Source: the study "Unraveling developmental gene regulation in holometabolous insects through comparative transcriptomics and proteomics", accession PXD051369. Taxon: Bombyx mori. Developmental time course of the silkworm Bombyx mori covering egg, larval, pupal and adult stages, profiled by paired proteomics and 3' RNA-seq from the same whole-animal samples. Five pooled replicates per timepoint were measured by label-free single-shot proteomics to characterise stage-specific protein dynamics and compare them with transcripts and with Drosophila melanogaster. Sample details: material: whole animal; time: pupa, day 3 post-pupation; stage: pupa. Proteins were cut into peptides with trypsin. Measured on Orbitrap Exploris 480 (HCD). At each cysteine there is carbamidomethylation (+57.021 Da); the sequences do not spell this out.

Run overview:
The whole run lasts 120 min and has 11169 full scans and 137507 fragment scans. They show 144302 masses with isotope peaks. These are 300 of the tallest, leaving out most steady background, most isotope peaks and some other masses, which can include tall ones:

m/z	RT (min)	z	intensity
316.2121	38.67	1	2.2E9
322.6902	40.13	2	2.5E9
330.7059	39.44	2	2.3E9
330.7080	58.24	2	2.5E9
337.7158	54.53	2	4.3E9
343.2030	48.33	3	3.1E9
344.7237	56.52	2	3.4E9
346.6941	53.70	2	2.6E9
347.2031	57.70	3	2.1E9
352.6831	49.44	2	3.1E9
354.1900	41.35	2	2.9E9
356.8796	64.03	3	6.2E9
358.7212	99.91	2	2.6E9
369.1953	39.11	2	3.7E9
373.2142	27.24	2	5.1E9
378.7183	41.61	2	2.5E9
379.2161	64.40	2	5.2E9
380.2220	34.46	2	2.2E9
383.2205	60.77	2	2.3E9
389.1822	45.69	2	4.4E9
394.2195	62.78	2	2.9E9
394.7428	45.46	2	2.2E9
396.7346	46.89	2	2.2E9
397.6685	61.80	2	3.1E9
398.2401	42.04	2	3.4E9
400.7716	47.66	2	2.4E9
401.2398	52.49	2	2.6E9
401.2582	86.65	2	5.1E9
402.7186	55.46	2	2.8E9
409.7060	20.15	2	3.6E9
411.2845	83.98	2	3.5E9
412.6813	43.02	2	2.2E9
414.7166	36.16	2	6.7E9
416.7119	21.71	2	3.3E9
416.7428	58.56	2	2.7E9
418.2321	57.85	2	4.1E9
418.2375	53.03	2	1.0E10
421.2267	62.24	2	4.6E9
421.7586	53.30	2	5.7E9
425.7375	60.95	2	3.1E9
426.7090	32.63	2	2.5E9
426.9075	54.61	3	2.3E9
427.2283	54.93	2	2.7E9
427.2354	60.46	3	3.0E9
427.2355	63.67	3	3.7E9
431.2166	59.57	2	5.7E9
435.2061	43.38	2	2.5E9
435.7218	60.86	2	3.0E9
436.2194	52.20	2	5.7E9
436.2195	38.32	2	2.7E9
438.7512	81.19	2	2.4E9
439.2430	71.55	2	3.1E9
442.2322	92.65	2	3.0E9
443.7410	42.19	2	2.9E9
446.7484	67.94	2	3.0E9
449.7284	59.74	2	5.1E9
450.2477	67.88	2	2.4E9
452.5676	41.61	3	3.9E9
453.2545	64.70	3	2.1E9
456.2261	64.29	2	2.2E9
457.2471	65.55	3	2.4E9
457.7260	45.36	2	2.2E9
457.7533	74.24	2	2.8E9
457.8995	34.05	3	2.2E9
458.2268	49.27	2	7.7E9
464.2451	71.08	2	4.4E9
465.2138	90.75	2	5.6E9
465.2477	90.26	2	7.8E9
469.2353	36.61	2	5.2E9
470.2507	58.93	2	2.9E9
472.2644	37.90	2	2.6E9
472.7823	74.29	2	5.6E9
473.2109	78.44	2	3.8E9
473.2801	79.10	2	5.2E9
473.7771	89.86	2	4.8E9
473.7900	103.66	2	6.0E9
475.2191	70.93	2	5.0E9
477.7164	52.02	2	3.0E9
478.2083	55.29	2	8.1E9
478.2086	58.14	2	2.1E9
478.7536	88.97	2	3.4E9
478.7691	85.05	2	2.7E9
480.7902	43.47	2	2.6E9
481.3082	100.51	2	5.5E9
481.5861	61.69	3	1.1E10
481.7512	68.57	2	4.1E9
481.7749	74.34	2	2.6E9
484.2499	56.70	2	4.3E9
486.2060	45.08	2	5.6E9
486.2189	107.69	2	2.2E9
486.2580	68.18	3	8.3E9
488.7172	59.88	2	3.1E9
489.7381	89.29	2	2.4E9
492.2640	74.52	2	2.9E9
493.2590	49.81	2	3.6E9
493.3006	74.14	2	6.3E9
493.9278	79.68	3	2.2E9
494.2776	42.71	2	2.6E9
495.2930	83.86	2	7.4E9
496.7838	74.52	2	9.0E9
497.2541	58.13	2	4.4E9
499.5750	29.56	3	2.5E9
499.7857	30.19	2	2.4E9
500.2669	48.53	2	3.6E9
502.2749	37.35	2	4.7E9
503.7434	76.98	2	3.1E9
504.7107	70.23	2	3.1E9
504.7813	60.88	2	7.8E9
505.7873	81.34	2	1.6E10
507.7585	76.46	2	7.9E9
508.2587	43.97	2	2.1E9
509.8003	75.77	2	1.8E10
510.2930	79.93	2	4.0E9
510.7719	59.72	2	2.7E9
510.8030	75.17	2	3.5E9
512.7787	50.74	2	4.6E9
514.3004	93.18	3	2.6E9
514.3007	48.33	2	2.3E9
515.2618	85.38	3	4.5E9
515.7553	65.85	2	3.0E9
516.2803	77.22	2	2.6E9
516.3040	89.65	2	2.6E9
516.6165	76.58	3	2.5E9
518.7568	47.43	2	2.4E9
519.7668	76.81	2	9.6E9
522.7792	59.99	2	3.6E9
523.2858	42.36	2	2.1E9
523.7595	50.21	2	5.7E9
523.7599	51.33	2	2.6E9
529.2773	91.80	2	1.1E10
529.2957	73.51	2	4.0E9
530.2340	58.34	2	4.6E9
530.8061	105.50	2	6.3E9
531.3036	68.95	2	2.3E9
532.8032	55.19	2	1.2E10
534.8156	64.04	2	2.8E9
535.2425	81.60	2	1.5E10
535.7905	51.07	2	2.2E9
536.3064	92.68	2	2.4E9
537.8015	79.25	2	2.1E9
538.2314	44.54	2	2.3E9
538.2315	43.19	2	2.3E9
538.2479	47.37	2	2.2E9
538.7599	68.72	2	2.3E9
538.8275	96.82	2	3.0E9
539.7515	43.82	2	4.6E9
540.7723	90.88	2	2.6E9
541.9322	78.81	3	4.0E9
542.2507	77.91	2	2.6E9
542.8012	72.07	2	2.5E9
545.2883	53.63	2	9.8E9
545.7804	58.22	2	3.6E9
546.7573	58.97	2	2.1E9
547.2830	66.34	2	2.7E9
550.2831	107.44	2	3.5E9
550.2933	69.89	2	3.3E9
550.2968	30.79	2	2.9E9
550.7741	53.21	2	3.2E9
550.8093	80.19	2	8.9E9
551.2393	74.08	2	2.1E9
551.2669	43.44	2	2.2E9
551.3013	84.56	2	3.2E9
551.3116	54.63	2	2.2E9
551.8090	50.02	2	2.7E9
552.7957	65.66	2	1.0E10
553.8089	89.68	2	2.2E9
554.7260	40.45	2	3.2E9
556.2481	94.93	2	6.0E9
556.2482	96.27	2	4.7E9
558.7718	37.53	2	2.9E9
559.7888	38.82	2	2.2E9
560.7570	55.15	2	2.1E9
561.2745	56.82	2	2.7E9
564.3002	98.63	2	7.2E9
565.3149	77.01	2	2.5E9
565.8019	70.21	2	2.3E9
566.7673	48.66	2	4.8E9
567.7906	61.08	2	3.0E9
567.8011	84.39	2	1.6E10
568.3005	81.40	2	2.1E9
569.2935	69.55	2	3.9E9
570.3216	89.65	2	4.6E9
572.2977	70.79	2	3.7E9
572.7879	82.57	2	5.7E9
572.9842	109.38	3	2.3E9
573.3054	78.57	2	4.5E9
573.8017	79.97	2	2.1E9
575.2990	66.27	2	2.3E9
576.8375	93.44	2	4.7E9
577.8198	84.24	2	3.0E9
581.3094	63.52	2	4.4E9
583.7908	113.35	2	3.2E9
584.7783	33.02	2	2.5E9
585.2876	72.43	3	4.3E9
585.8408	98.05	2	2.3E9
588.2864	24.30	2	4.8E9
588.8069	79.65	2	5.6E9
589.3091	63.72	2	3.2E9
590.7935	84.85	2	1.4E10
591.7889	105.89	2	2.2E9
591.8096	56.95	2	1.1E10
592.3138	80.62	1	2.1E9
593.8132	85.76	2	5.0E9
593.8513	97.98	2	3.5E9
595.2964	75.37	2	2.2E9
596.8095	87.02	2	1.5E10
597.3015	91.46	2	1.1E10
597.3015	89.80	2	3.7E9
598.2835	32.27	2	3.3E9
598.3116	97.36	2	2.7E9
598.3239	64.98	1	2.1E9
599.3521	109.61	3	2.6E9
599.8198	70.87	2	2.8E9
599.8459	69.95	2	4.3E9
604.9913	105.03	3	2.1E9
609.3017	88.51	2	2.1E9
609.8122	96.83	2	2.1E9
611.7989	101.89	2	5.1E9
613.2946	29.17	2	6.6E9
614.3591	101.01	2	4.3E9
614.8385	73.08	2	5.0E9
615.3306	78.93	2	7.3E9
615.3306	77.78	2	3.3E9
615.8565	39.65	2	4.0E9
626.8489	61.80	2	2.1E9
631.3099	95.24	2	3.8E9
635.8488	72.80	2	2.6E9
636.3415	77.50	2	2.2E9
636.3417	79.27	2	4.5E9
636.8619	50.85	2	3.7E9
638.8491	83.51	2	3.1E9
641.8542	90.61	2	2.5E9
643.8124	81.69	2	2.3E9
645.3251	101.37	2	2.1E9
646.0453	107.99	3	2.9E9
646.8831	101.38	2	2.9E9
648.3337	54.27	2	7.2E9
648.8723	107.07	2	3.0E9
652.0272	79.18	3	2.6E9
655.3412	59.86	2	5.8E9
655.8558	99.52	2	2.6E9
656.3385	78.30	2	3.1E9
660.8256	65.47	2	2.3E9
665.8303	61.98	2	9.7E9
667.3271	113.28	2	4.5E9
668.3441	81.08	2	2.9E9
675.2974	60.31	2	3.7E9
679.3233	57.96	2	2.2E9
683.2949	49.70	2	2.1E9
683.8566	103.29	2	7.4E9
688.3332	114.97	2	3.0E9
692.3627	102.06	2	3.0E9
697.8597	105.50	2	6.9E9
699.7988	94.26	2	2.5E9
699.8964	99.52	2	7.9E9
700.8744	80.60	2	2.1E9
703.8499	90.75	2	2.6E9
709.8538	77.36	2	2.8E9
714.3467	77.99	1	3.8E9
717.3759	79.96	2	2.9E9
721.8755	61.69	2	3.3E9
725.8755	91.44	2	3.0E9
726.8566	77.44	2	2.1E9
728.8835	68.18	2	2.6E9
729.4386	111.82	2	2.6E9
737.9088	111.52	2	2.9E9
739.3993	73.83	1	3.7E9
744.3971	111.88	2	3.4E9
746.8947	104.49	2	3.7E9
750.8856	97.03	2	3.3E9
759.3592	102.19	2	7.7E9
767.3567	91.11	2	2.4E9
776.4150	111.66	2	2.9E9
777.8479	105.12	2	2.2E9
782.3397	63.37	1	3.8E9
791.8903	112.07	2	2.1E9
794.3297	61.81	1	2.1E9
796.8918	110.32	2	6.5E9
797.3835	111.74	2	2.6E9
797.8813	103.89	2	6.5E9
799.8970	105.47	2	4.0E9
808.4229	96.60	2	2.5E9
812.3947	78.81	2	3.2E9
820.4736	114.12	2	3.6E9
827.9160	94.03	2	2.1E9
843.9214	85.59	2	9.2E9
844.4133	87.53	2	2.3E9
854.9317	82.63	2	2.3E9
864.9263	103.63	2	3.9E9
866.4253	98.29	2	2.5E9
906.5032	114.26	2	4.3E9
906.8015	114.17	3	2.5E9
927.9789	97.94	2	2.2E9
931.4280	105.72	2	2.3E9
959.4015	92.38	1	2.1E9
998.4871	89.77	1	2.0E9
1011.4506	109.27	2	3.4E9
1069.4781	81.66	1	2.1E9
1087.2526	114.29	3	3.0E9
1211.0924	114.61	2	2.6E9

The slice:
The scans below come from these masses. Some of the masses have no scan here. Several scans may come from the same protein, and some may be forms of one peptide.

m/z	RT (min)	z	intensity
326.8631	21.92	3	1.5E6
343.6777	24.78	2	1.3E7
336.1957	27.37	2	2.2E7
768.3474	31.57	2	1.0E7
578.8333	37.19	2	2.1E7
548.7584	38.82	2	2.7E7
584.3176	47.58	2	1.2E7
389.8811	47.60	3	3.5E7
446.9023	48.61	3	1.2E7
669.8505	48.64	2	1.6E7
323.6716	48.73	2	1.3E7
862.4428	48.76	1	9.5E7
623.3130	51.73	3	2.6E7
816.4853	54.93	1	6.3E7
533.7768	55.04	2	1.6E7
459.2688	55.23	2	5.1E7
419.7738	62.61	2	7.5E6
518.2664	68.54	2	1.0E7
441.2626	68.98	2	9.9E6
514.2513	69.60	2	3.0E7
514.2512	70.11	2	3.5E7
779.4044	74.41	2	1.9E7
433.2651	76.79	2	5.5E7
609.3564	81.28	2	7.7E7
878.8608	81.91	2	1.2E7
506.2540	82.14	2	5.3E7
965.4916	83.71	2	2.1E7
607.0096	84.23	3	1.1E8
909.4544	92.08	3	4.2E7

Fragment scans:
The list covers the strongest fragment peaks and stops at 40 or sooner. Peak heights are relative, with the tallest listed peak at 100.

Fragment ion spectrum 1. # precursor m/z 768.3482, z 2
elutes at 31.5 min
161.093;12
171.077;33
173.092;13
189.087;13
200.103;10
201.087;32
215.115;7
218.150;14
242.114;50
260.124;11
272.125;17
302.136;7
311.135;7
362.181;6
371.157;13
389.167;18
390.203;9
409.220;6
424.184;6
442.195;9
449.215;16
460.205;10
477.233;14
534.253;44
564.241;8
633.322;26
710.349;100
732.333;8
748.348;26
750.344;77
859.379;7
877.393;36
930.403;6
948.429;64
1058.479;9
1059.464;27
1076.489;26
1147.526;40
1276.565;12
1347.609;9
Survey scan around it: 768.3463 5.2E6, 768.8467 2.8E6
What each peak is: 218.150 is y2 +AK, 390.203 is y4 +GD, 477.233 is y5 +S, 534.253 is y6 +G, 633.322 is y7 +V, 748.348 is y8 +D, 877.393 is y9 +E, 948.429 is y10 +A, 1076.489 is y11 +Q, 1147.526 is y12 +A, 1276.565 is y13 +E, 1347.609 is y14 +A, 189.087 is b2 +ST, 260.124 is b3 +A, 389.167 is b4 +E, 460.205 is b5 +A, 1059.464 is b11, 859.379 is y9-18, 1058.479 is y11-18, 171.077 is b2-18, 242.114 is b3-18, 371.157 is b4-18, 442.195 is b5-18, 161.093 is a2, 173.092 is int(TA), 200.103 is int(AQ), 201.087 is int(AE), 272.125 is int(AEA), 302.136 is int(TAE)
Peptide call: STAEAQAEDVGSGDAK (99%)

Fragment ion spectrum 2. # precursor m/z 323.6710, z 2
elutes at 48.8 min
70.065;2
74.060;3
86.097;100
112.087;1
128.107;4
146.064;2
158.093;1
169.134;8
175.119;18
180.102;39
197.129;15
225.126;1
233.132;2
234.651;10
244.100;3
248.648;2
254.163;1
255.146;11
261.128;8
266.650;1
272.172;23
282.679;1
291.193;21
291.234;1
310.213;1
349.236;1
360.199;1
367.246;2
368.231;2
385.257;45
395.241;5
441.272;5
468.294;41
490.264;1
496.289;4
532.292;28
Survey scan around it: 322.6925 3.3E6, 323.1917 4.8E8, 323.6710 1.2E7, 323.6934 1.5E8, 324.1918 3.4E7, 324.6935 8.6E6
What each peak is: none made
Peptide call: no peptide assigned

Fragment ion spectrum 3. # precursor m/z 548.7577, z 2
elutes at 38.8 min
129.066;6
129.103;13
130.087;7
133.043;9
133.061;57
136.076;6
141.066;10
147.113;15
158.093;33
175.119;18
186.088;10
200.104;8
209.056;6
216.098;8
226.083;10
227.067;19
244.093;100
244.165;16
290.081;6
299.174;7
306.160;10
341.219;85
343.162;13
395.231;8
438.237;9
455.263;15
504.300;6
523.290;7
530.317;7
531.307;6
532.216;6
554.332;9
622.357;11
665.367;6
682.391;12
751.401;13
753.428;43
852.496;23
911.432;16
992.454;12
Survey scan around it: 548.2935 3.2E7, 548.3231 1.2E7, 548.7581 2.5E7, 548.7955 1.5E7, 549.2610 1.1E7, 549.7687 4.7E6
What each peak is: 147.113 is y1 +K, 395.231 is y3 +TF, 523.290 is y4 +Q, 622.357 is y5 +V, 751.401 is y6 +E, 911.432 is y7 +C, 186.088 is b2 +NA, 129.103 is y1-18, 130.087 is y1-17, 158.093 is a2, 133.043 is C(cam) immonium
Peptide call: NACEVQTFK (99%)
Another precursor seems to contribute: DQVAQVNPPK (2+, m/z 548.29): 244.093 is b2, 244.165 is y2, 341.219 is y3, 343.162 is b3, 455.263 is y4, 554.332 is y5, 682.391 is y6, 753.428 is y7, 852.496 is y8

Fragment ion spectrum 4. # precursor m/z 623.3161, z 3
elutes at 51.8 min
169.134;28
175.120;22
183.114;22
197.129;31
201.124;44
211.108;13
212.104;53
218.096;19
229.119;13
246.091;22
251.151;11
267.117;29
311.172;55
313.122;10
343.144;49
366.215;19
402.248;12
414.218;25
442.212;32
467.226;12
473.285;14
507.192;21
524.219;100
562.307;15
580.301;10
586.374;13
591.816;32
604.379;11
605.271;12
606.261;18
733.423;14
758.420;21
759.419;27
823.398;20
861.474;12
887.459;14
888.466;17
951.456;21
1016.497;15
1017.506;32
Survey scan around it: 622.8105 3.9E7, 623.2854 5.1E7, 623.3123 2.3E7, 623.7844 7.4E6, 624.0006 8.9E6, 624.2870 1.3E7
What each peak is: none made
Peptide call: unidentified
Seems to contain ions of: EVEEGDLAAGVR (2+, m/z 622.81): 175.120 is y1, 229.119 is b2, 402.248 is y4, 473.285 is y5, 758.420 is y8, 887.459 is y9, 1016.497 is y10

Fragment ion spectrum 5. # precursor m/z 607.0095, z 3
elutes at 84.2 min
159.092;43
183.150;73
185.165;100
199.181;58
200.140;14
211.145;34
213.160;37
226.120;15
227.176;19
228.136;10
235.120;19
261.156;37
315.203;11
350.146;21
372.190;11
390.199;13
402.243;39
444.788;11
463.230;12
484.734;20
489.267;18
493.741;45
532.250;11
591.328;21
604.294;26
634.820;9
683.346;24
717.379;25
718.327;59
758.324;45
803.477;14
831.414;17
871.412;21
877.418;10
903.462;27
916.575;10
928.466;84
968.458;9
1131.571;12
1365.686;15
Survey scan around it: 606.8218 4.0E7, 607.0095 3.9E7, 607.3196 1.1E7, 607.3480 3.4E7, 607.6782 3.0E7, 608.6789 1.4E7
What each peak is: none made
Peptide call: unassigned

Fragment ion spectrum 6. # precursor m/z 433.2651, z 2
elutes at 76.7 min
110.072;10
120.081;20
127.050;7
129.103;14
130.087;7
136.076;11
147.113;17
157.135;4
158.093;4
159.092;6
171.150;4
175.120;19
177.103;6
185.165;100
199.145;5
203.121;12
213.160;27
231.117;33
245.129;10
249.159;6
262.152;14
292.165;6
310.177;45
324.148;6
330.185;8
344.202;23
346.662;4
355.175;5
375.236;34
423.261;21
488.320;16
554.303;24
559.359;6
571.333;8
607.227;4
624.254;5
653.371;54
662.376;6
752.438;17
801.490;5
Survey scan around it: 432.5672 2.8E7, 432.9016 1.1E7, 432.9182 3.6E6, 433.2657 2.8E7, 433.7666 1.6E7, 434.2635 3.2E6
What each peak is: 147.113 is y1 +K, 310.177 is y2 +Y, 423.261 is y3 +L, 554.303 is y4 +M, 653.371 is y5 +V, 752.438 is y6 +V, 213.160 is b2 +LV, 129.103 is y1-18, 130.087 is y1-17, 292.165 is y2-18, 185.165 is a2, 171.150 is int(VV-28), 199.145 is int(VV), 203.121 is int(VM-28), 231.117 is int(VM), 330.185 is int(VVM), 344.202 is int(VML), 136.076 is Y immonium
Peptide call: LVVMLYK (99%)
Another precursor seems to contribute: GNWHELAILSR (3+, m/z 432.57): 175.120 is y1, 262.152 is y2, 375.236 is y3, 488.320 is y4, 559.359 is y5, 624.254 is b5, 801.490 is y7

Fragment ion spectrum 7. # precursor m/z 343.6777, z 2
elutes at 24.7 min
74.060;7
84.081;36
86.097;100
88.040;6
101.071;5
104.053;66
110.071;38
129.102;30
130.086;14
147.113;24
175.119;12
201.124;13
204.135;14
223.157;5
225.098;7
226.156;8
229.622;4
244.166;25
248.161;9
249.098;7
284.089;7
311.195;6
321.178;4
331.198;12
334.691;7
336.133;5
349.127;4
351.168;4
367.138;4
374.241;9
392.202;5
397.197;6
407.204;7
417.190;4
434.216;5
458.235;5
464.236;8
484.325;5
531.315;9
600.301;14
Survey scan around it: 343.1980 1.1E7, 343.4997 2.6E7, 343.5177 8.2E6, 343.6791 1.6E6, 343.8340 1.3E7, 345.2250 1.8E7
What each peak is: none made
Peptide call: no confident match

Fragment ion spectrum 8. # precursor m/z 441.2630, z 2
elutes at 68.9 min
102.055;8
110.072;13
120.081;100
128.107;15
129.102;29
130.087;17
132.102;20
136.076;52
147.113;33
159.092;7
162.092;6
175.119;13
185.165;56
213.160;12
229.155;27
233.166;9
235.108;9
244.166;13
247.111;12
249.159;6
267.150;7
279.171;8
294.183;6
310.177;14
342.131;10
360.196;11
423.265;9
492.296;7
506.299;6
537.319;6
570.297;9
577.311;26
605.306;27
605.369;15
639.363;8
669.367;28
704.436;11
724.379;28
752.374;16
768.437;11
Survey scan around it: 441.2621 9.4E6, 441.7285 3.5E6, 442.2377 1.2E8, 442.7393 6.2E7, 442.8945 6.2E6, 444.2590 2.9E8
Relative to scan 6, this peptide measures about 16.00 Da heavier. Recurring here: that scan's b2, y1, y2 and y3. Shifted by that mass: that scan's y4 to 570.297, y5 to 669.367, y6 to 768.437.
What each peak is: 147.113 is y1 +K, 310.177 is y2 +Y, 423.265 is y3 +L, 570.297 is y4 +M[Oxidation], 669.367 is y5 +V, 768.437 is y6 +V, 213.160 is b2 +LV, 129.102 is y1-18, 130.087 is y1-17, 506.299 is y4-64, 605.369 is y5-64, 704.436 is y6-64, 185.165 is a2, 360.196 is int(VM[Oxidation]L), 136.076 is Y immonium
Peptide call: LVVM[Oxidation]LYK (99%)

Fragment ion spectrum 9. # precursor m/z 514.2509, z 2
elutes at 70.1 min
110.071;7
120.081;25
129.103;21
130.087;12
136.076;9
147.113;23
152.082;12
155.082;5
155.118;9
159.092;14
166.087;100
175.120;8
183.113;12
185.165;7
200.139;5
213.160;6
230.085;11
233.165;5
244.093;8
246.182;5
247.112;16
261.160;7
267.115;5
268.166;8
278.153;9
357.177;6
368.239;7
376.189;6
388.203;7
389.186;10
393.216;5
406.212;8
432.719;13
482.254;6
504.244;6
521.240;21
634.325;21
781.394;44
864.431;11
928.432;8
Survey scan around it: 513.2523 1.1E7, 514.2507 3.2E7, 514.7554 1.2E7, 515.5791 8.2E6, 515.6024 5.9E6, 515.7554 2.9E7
What each peak is: 147.113 is y1 +K, 278.153 is y2 +M, 406.212 is y3 +Q, 521.240 is y4 +D, 634.325 is y5 +L, 781.394 is y6 +F, 928.432 is y7 +M[Oxidation], 247.112 is b2 +VM[Oxidation], 129.103 is y1-18, 130.087 is y1-17, 388.203 is y3-18, 389.186 is y3-17, 864.431 is y7-64, 183.113 is b2-64, 482.254 is p-64^2, 357.177 is int(LDQ), 376.189 is int(FLD), 504.244 is int(FLDQ), 120.081 is F immonium
Peptide call: VM[Oxidation]FLDQMK (99%)

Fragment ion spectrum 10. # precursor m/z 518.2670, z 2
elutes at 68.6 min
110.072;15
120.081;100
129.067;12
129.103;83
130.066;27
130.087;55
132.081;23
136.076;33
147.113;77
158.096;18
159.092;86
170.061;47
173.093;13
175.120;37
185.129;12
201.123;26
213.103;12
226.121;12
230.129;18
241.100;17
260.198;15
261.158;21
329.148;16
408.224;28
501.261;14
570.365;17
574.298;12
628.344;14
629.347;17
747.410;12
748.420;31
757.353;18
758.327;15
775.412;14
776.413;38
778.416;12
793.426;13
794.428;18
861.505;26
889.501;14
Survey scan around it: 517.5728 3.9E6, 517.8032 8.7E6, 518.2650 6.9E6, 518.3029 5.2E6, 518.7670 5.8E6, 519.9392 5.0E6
What each peak is: 147.113 is y1 +K, 261.158 is y2 +N, 408.224 is y3 +F, 778.416 is y6 +EQI, 129.103 is y1-18, 130.087 is y1-17, 757.353 is b6-18, 230.129 is a2, 329.148 is int(AEQ), 120.081 is F immonium, 159.092 is W immonium
Peptide call: WAEQIFNK (98%)

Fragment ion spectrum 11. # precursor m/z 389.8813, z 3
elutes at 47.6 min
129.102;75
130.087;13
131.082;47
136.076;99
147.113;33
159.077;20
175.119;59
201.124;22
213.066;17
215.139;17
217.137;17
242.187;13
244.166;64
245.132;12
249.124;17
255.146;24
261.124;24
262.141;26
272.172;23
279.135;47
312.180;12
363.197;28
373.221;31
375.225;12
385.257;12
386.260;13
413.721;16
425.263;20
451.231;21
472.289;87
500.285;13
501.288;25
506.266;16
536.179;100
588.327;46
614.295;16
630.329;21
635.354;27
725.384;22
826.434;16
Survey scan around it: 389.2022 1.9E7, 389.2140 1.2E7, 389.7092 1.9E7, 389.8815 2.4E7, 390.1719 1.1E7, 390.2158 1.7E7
What each peak is: 175.119 is y1 +R, 312.180 is y2 +H, 425.263 is y3 +L, 588.327 is y4 +Y, 725.384 is y5 +H, 363.197 is y5^2, 826.434 is y6 +T, 413.721 is y6^2, 215.139 is a2, 136.076 is Y immonium
Peptide call: IEVTHYLHR (99%)

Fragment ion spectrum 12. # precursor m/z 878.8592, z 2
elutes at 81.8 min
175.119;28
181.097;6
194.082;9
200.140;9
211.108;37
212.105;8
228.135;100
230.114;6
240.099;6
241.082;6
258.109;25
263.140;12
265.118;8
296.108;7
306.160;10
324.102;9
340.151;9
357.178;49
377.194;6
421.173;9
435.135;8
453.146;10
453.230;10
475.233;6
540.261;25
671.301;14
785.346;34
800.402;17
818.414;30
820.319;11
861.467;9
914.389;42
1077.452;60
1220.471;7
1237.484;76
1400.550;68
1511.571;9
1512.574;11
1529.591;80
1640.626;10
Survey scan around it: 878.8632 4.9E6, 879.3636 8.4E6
What each peak is: 175.119 is y1 +R, 306.160 is y2 +M, 453.230 is y3 +F, 540.261 is y4 +S, 671.301 is y5 +M, 785.346 is y6 +N, 914.389 is y7 +E, 1077.452 is y8 +Y, 1237.484 is y9 +C, 1400.550 is y10 +Y, 1529.591 is y11 +E, 228.135 is b2 +VQ, 357.178 is b3 +E, 1511.571 is y11-18, 1512.574 is y11-17, 1640.626 is y12-17, 820.319 is y12-18^2, 211.108 is b2-17, 340.151 is b3-17, 200.140 is a2, 230.114 is int(QE-28), 240.099 is int(QE-18), 258.109 is int(QE), 296.108 is int(YC-28), 324.102 is int(YC), 421.173 is int(QEY), 435.135 is int(EYC-18), 453.146 is int(EYC)
Peptide call: VQEYCYENMSFMR (99%)

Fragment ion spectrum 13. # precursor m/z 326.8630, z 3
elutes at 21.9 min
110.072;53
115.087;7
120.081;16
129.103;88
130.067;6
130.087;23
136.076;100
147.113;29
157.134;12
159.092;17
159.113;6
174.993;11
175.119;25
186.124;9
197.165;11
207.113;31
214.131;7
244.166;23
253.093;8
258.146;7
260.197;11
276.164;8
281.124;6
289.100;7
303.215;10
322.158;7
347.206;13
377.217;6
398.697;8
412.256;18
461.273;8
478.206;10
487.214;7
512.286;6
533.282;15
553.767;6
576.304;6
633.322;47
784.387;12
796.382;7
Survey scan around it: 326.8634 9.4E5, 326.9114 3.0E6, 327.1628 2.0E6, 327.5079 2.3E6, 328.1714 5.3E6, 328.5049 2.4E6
What each peak is: 147.113 is y1 +K, 260.197 is y2 +L, 512.286 is y4 +HD, 129.103 is y1-18, 130.087 is y1-17, 110.072 is H immonium
Peptide call: KLPQHDLK (80%); alternatively something unlisted (20%)

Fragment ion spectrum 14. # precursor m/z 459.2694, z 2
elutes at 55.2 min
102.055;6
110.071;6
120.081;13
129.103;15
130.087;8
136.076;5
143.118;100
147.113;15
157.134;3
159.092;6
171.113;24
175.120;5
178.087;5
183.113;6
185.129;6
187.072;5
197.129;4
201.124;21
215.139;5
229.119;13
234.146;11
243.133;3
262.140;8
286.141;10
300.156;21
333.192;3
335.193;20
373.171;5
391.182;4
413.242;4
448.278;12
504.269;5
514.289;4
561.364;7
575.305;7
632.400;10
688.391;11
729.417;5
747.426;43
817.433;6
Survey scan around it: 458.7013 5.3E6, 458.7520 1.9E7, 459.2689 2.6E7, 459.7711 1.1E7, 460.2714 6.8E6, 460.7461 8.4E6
What each peak is: 147.113 is y1 +K, 234.146 is y2 +S, 335.193 is y3 +T, 448.278 is y4 +L, 561.364 is y5 +L, 632.400 is y6 +A, 747.426 is y7 +D, 171.113 is b2 +AV, 286.141 is b3 +D, 129.103 is y1-18, 130.087 is y1-17, 729.417 is y7-18, 143.118 is a2, 157.134 is int(AL-28), 185.129 is int(AL), 187.072 is int(DA), 197.129 is int(LT-18), 215.139 is int(LT), 300.156 is int(DAL), 413.242 is int(DALL)
Peptide call: AVDALLTSK (99%)

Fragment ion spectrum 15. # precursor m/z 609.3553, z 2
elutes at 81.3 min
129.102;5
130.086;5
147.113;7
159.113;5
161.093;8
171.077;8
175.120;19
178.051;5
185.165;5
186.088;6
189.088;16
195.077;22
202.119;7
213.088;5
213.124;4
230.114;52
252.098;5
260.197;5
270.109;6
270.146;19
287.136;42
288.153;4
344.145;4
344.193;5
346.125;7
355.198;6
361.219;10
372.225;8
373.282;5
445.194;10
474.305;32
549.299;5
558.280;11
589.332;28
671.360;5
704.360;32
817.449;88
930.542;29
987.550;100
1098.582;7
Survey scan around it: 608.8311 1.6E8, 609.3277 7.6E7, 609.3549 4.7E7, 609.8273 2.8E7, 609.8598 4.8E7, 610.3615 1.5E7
What each peak is: 147.113 is y1 +K, 260.197 is y2 +L, 373.282 is y3 +I, 189.088 is b2 +TS, 288.153 is b3 +V, 129.102 is y1-18, 130.086 is y1-17, 171.077 is b2-18, 270.146 is b3-18, 161.093 is a2
Peptide call: TSVLSEEVILK (99%)

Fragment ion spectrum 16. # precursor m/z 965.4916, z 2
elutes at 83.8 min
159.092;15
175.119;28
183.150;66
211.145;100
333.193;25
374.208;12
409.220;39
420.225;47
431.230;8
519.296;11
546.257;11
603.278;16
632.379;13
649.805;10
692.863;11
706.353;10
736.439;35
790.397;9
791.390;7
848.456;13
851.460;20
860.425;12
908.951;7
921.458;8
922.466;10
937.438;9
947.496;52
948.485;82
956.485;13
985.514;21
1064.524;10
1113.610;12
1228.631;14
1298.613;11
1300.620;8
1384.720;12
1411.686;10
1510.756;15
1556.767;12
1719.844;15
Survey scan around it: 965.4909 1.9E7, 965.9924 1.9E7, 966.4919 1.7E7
What each peak is: none made
Peptide call: no reliable match

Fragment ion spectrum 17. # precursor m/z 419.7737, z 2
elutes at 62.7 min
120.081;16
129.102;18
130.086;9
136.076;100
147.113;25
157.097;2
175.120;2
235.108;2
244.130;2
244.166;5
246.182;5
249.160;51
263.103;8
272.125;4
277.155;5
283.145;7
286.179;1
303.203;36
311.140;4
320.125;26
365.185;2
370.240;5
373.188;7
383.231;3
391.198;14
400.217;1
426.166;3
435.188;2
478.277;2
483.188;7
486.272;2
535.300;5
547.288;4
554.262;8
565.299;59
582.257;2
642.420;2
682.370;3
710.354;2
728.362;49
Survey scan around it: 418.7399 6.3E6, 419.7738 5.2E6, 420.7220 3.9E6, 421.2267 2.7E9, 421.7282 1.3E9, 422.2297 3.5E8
What each peak is: 147.113 is y1 +K, 244.166 is y2 +P, 642.420 is y6, 370.240 is y7^2 +P, 383.231 is b4, 129.102 is y1-18, 130.086 is y1-17
Peptide call: VPSVVIPK (90%)

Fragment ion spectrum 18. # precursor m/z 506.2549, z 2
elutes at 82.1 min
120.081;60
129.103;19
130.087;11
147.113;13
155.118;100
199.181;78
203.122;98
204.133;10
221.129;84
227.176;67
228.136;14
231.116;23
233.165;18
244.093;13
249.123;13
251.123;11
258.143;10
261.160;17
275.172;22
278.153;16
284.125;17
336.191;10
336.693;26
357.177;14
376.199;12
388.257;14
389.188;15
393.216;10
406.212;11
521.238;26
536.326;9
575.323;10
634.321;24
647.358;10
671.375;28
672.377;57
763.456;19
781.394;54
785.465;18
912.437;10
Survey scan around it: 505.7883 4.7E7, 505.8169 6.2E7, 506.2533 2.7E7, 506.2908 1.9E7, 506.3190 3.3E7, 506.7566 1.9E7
Compared with scan 9, the neutral mass is about 15.99 Da lighter. Shared peaks include scan 9's y1, y2, y3, y4, y5 and y6. Moved by the same mass: that scan's b2 to 231.116, y7 to 912.437.
What each peak is: 147.113 is y1 +K, 278.153 is y2 +M, 406.212 is y3 +Q, 521.238 is y4 +D, 634.321 is y5 +L, 781.394 is y6 +F, 912.437 is y7 +M, 231.116 is b2 +VM, 129.103 is y1-18, 130.087 is y1-17, 389.188 is y3-17, 203.122 is a2, 357.177 is int(LDQ), 120.081 is F immonium
Peptide call: VMFLDQMK (99%)

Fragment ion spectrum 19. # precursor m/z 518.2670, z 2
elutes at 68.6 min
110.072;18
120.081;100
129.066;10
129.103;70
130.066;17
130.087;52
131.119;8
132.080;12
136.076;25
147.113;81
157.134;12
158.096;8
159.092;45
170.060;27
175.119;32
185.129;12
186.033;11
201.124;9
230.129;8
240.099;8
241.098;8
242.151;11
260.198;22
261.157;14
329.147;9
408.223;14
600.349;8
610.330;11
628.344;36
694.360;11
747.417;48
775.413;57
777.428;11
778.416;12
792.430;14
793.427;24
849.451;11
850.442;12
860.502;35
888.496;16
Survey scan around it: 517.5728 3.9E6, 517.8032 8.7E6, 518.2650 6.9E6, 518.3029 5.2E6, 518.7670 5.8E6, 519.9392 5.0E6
Same precursor as scan 10 and at about the same time. Recurring here: that scan's y1, y2, y3 and y6.
What each peak is: 147.113 is y1 +K, 261.157 is y2 +N, 408.223 is y3 +F, 778.416 is y6 +EQI, 849.451 is y7 +A, 129.103 is y1-18, 130.087 is y1-17, 230.129 is a2, 329.147 is int(AEQ), 120.081 is F immonium, 159.092 is W immonium
Peptide call: WAEQIFNK (98%)

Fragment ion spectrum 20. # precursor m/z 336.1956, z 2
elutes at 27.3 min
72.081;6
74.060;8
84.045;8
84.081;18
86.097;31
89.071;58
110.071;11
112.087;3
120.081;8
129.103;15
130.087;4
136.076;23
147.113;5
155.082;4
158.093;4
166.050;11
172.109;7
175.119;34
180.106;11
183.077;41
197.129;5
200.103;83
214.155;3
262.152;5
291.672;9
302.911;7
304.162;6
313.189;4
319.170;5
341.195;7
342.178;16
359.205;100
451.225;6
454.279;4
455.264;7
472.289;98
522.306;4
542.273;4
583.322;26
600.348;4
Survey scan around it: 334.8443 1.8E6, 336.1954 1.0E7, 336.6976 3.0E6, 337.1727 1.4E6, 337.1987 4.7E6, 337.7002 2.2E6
What each peak is: 175.119 is y1 +R, 359.205 is y3 +SP, 472.289 is y4 +L, 600.348 is y6 +GA, 200.103 is b3 +AGA, 313.189 is b4 +L, 158.093 is y1-17, 341.195 is y3-18, 342.178 is y3-17, 454.279 is y4-18, 455.264 is y4-17, 583.322 is y6-17, 291.672 is y6-18^2, 172.109 is a3, 86.097 is L/I immonium, 112.087 is R-17 immonium
Peptide call: AGALSPR (90%)

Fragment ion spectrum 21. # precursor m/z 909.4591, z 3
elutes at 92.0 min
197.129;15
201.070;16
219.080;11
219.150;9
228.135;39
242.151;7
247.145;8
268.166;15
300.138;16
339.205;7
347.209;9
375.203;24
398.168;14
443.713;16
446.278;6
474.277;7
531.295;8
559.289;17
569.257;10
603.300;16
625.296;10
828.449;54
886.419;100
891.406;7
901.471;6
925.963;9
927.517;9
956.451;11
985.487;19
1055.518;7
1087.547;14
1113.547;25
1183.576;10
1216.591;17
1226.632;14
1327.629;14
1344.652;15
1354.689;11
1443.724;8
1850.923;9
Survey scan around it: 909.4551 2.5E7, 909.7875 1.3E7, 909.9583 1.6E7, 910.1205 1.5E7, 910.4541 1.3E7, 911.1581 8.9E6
What each peak is: none made
Peptide call: no peptide assigned

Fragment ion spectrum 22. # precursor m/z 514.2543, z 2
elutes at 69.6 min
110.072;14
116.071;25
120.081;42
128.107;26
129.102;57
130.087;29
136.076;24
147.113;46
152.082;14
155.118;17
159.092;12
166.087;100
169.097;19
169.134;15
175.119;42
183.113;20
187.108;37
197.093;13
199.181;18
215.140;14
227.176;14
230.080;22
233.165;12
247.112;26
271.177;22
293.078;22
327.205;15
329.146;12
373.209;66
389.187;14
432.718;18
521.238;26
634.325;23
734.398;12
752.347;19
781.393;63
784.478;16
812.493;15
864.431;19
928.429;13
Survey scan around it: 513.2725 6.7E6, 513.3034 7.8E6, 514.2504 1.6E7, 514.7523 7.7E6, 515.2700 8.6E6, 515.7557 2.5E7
Same precursor as scan 9. The peaks in common include scan 9's b2, y1, y4, y5, y6 and y7.
What each peak is: 147.113 is y1 +K, 521.238 is y4 +DQM, 634.325 is y5 +L, 781.393 is y6 +F, 928.429 is y7 +M[Oxidation], 247.112 is b2 +VM[Oxidation], 129.102 is y1-18, 130.087 is y1-17, 389.187 is y3-17, 864.431 is y7-64, 183.113 is b2-64, 120.081 is F immonium
Peptide call: VM[Oxidation]FLDQMK (99%)

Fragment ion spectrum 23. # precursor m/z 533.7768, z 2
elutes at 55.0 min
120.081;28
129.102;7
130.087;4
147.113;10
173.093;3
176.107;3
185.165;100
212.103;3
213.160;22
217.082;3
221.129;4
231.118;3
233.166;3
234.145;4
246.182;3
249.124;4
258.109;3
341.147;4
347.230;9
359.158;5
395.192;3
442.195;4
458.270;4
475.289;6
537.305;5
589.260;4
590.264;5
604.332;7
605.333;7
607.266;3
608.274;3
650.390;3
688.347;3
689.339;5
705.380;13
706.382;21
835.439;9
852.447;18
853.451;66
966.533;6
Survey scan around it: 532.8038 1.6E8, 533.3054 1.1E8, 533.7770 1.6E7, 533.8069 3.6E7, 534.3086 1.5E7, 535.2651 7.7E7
What each peak is: 147.113 is y1 +K, 234.145 is y2 +S, 537.305 is y5 +GFV, 650.390 is y6 +I, 129.102 is y1-18, 130.087 is y1-17, 173.093 is a2, 120.081 is F immonium
Peptide call: EASEIGFVSK (85%); alternatively FTNEVETVK (5%)
Another precursor seems to contribute: VIFTEQTVK (2+, m/z 532.80): 213.160 is b2, 246.182 is y2, 347.230 is y3, 475.289 is y4, 604.332 is y5, 705.380 is y6, 852.447 is y7

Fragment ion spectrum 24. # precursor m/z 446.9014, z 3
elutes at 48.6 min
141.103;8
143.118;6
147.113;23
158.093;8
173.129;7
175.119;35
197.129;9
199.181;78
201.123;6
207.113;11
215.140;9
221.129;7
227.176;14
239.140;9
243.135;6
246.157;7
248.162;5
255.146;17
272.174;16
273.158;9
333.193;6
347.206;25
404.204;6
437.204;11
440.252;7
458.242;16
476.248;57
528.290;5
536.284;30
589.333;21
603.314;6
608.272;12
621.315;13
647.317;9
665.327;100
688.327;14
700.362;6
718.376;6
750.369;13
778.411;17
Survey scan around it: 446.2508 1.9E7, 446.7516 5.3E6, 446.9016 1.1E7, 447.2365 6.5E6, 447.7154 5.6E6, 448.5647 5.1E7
What each peak is: 175.119 is y1 +R, 246.157 is y2 +A, 347.206 is y3 +T, 476.248 is y4 +E, 589.333 is y5 +I, 718.376 is y6 +E, 404.204 is y10^3, 750.369 is b6, 158.093 is y1-17, 458.242 is y4-18, 700.362 is y6-18, 440.252 is b4-18, 603.314 is b5-18
Peptide call: KLDTYEIETAR (99%)

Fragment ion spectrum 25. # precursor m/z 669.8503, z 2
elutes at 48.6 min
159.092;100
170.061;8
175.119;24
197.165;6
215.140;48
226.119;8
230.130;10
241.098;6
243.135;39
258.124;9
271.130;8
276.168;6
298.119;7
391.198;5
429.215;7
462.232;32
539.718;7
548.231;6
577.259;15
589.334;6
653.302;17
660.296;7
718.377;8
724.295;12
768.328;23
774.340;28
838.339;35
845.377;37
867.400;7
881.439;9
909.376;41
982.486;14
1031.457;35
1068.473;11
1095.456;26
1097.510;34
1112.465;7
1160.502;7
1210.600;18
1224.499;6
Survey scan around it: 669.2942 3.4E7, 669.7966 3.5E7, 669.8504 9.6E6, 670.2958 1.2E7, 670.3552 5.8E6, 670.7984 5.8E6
Same neutral mass as scan 24, at another charge and at about the same time. Shared peaks include that scan's y1, y5 and y6.
What each peak is: 175.119 is y1 +R, 589.334 is y5, 718.377 is y6 +E, 881.439 is y7 +Y, 982.486 is y8 +T, 1097.510 is y9 +D, 1210.600 is y10 +L
Peptide call: KLDTYEIETAR (99%)
Another precursor seems to contribute: IEWANM[Oxidation]DGTER (2+, m/z 669.30): 243.135 is b2, 429.215 is b3, 462.232 is y4, 577.259 is y5, 724.295 is y6, 838.339 is y7, 909.376 is y8, 1095.456 is y9, 1224.499 is y10

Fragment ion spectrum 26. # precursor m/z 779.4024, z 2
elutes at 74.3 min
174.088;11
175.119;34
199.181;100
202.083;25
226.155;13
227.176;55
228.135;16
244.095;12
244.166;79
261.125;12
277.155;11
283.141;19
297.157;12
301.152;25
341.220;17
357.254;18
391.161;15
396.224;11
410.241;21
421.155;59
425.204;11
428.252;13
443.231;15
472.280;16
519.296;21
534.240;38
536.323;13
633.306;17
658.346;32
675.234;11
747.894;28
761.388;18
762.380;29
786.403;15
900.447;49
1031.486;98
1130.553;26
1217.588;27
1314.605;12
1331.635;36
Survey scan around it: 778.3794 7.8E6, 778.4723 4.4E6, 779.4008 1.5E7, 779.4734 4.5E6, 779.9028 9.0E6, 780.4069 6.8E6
What each peak is: 244.166 is y2 +PK, 357.254 is y3 +L, 472.280 is y4 +D, 658.346 is y6 +GE, 786.403 is y7 +Q, 1031.486 is y9 +MN, 1130.553 is y10 +V, 1217.588 is y11 +S, 1331.635 is y12 +N, 227.176 is b2 +LL, 341.220 is b3 +N, 428.252 is b4 +S, 226.155 is y2-18, 1314.605 is y12-17, 410.241 is b4-18, 199.181 is a2, 174.088 is int(NS-28), 202.083 is int(NS), 228.135 is int(LN), 283.141 is int(NSV-18), 301.152 is int(NSV)
Peptide call: LLNSVMNQGEDLPK (99%)

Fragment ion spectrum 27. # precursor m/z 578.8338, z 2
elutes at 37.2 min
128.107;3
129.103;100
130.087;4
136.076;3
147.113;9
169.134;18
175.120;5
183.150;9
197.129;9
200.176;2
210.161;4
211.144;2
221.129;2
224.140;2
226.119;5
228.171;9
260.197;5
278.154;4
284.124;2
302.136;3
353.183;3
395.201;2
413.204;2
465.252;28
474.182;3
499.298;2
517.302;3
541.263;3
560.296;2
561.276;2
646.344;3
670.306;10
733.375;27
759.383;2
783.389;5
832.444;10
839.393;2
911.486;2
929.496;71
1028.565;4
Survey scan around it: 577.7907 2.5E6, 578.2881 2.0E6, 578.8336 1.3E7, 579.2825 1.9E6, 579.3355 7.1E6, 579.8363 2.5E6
What each peak is: 147.113 is y1 +K, 260.197 is y2 +L, 517.302 is y4 +QE, 646.344 is y5 +E, 733.375 is y6 +S, 832.444 is y7 +V, 929.496 is y8 +P, 465.252 is y8^2, 1028.565 is y9 +V, 228.171 is b2 +KV, 129.103 is y1-18, 130.087 is y1-17, 911.486 is y8-18, 210.161 is b2-18, 211.144 is b2-17, 200.176 is a2, 169.134 is int(VP-28), 197.129 is int(VP), 413.204 is int(PVSE), 474.182 is int(SEQE), 541.263 is int(PVSEQ), 670.306 is int(PVSEQE)
Peptide call: KVPVSEQELK (99%)

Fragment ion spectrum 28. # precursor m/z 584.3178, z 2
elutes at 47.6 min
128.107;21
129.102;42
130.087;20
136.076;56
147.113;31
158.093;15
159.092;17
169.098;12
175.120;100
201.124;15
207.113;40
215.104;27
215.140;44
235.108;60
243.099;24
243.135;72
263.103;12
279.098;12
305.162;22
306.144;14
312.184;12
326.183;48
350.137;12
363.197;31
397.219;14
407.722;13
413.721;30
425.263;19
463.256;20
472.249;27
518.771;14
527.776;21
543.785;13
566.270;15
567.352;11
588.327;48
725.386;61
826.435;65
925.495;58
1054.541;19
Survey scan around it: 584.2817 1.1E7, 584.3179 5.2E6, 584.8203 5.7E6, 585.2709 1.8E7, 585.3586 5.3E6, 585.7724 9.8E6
Same neutral mass as scan 11, at another charge and at about the same time. Recurring here: that scan's y1, y3, y4, y5, y5^2, y6 and y6^2.
What each peak is: 175.120 is y1 +R, 425.263 is y3 +LH, 588.327 is y4 +Y, 725.386 is y5 +H, 363.197 is y5^2, 826.435 is y6 +T, 413.721 is y6^2, 925.495 is y7 +V, 463.256 is y7^2, 1054.541 is y8 +E, 527.776 is y8^2, 243.135 is b2 +IE, 158.093 is y1-17, 518.771 is y8-18^2, 215.140 is a2, 201.124 is int(VT), 136.076 is Y immonium
Peptide call: IEVTHYLHR (99%)

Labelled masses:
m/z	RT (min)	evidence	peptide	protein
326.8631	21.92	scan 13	KLPQHDLK (uncertain)	DnaJ-17 (H6VTQ7), if the peptide is right
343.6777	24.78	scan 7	no label	-
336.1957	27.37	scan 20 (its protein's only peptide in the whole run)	AGALSPR	ATPase AAA-type core domain-containing protein (A0A8R2M849) (rests on one peptide)
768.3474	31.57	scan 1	STAEAQAEDVGSGDAK	Translocation protein SEC62 (A0A8R2LYE5)
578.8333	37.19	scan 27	KVPVSEQELK	Translocation protein SEC62 (A0A8R2LYE5)
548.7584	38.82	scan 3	NACEVQTFK	Uncharacterized protein (A0A8R2M8Z2)
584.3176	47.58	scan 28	IEVTHYLHR	Translocation protein SEC62 (A0A8R2LYE5)
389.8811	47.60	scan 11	IEVTHYLHR	Translocation protein SEC62 (A0A8R2LYE5)
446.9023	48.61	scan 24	KLDTYEIETAR	Uncharacterized protein (A0A8R2M8Z2)
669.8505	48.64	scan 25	KLDTYEIETAR	Uncharacterized protein (A0A8R2M8Z2)
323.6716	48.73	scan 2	no label	-
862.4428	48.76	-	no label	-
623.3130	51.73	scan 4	no label	-
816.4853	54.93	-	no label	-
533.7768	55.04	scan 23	EASEIGFVSK	Delta(3,5)-Delta(2,4)-dienoyl-CoA isomerase, mitochondrial (A0A8R1WHR0)
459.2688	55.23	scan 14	AVDALLTSK	Translocation protein SEC62 (A0A8R2LYE5)
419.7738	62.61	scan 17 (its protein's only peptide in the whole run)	VPSVVIPK	Lamin-B receptor (A0A8R2M7G6) (rests on one peptide)
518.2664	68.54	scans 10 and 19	WAEQIFNK	DnaJ-17 (H6VTQ7)
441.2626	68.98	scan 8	LVVM[Oxidation]LYK	Eukaryotic initiation factor 5C (A0FDQ2)
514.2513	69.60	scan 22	VM[Oxidation]FLDQMK	Eukaryotic initiation factor 5C (A0FDQ2)
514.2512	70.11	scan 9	VM[Oxidation]FLDQMK	Eukaryotic initiation factor 5C (A0FDQ2)
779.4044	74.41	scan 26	LLNSVMNQGEDLPK	Delta(3,5)-Delta(2,4)-dienoyl-CoA isomerase, mitochondrial (A0A8R1WHR0)
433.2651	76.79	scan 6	LVVMLYK	Eukaryotic initiation factor 5C (A0FDQ2)
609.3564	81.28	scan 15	TSVLSEEVILK	Eukaryotic initiation factor 5C (A0FDQ2)
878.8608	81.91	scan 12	VQEYCYENMSFMR	Eukaryotic initiation factor 5C (A0FDQ2)
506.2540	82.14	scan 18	VMFLDQMK	Eukaryotic initiation factor 5C (A0FDQ2)
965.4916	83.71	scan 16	no label	-
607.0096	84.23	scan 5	no label	-
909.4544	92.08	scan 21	no label	-

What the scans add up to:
- Scans 1, 11, 14, 27 and 28: 4 peptides of Translocation protein SEC62 (A0A8R2LYE5). These scans cover residues 61-69, 82-90, 102-111 and 312-327 of its 375 residues.
- Scans 3, 24 and 25: 2 peptides of Uncharacterized protein (A0A8R2M8Z2). These scans cover residues 62-81 of its 189 residues.
- Scans 6, 8, 9, 12, 15, 18 and 22: 4 peptides of Eukaryotic initiation factor 5C (778502, A0FDQ2). These scans cover residues 346-358, 363-380 and 392-399 of its 419 residues.
- Scans 23 and 26: 2 peptides of Delta(3,5)-Delta(2,4)-dienoyl-CoA isomerase, mitochondrial (A0A8R1WHR0). These scans cover residues 216-225 and 276-289 of its 306 residues.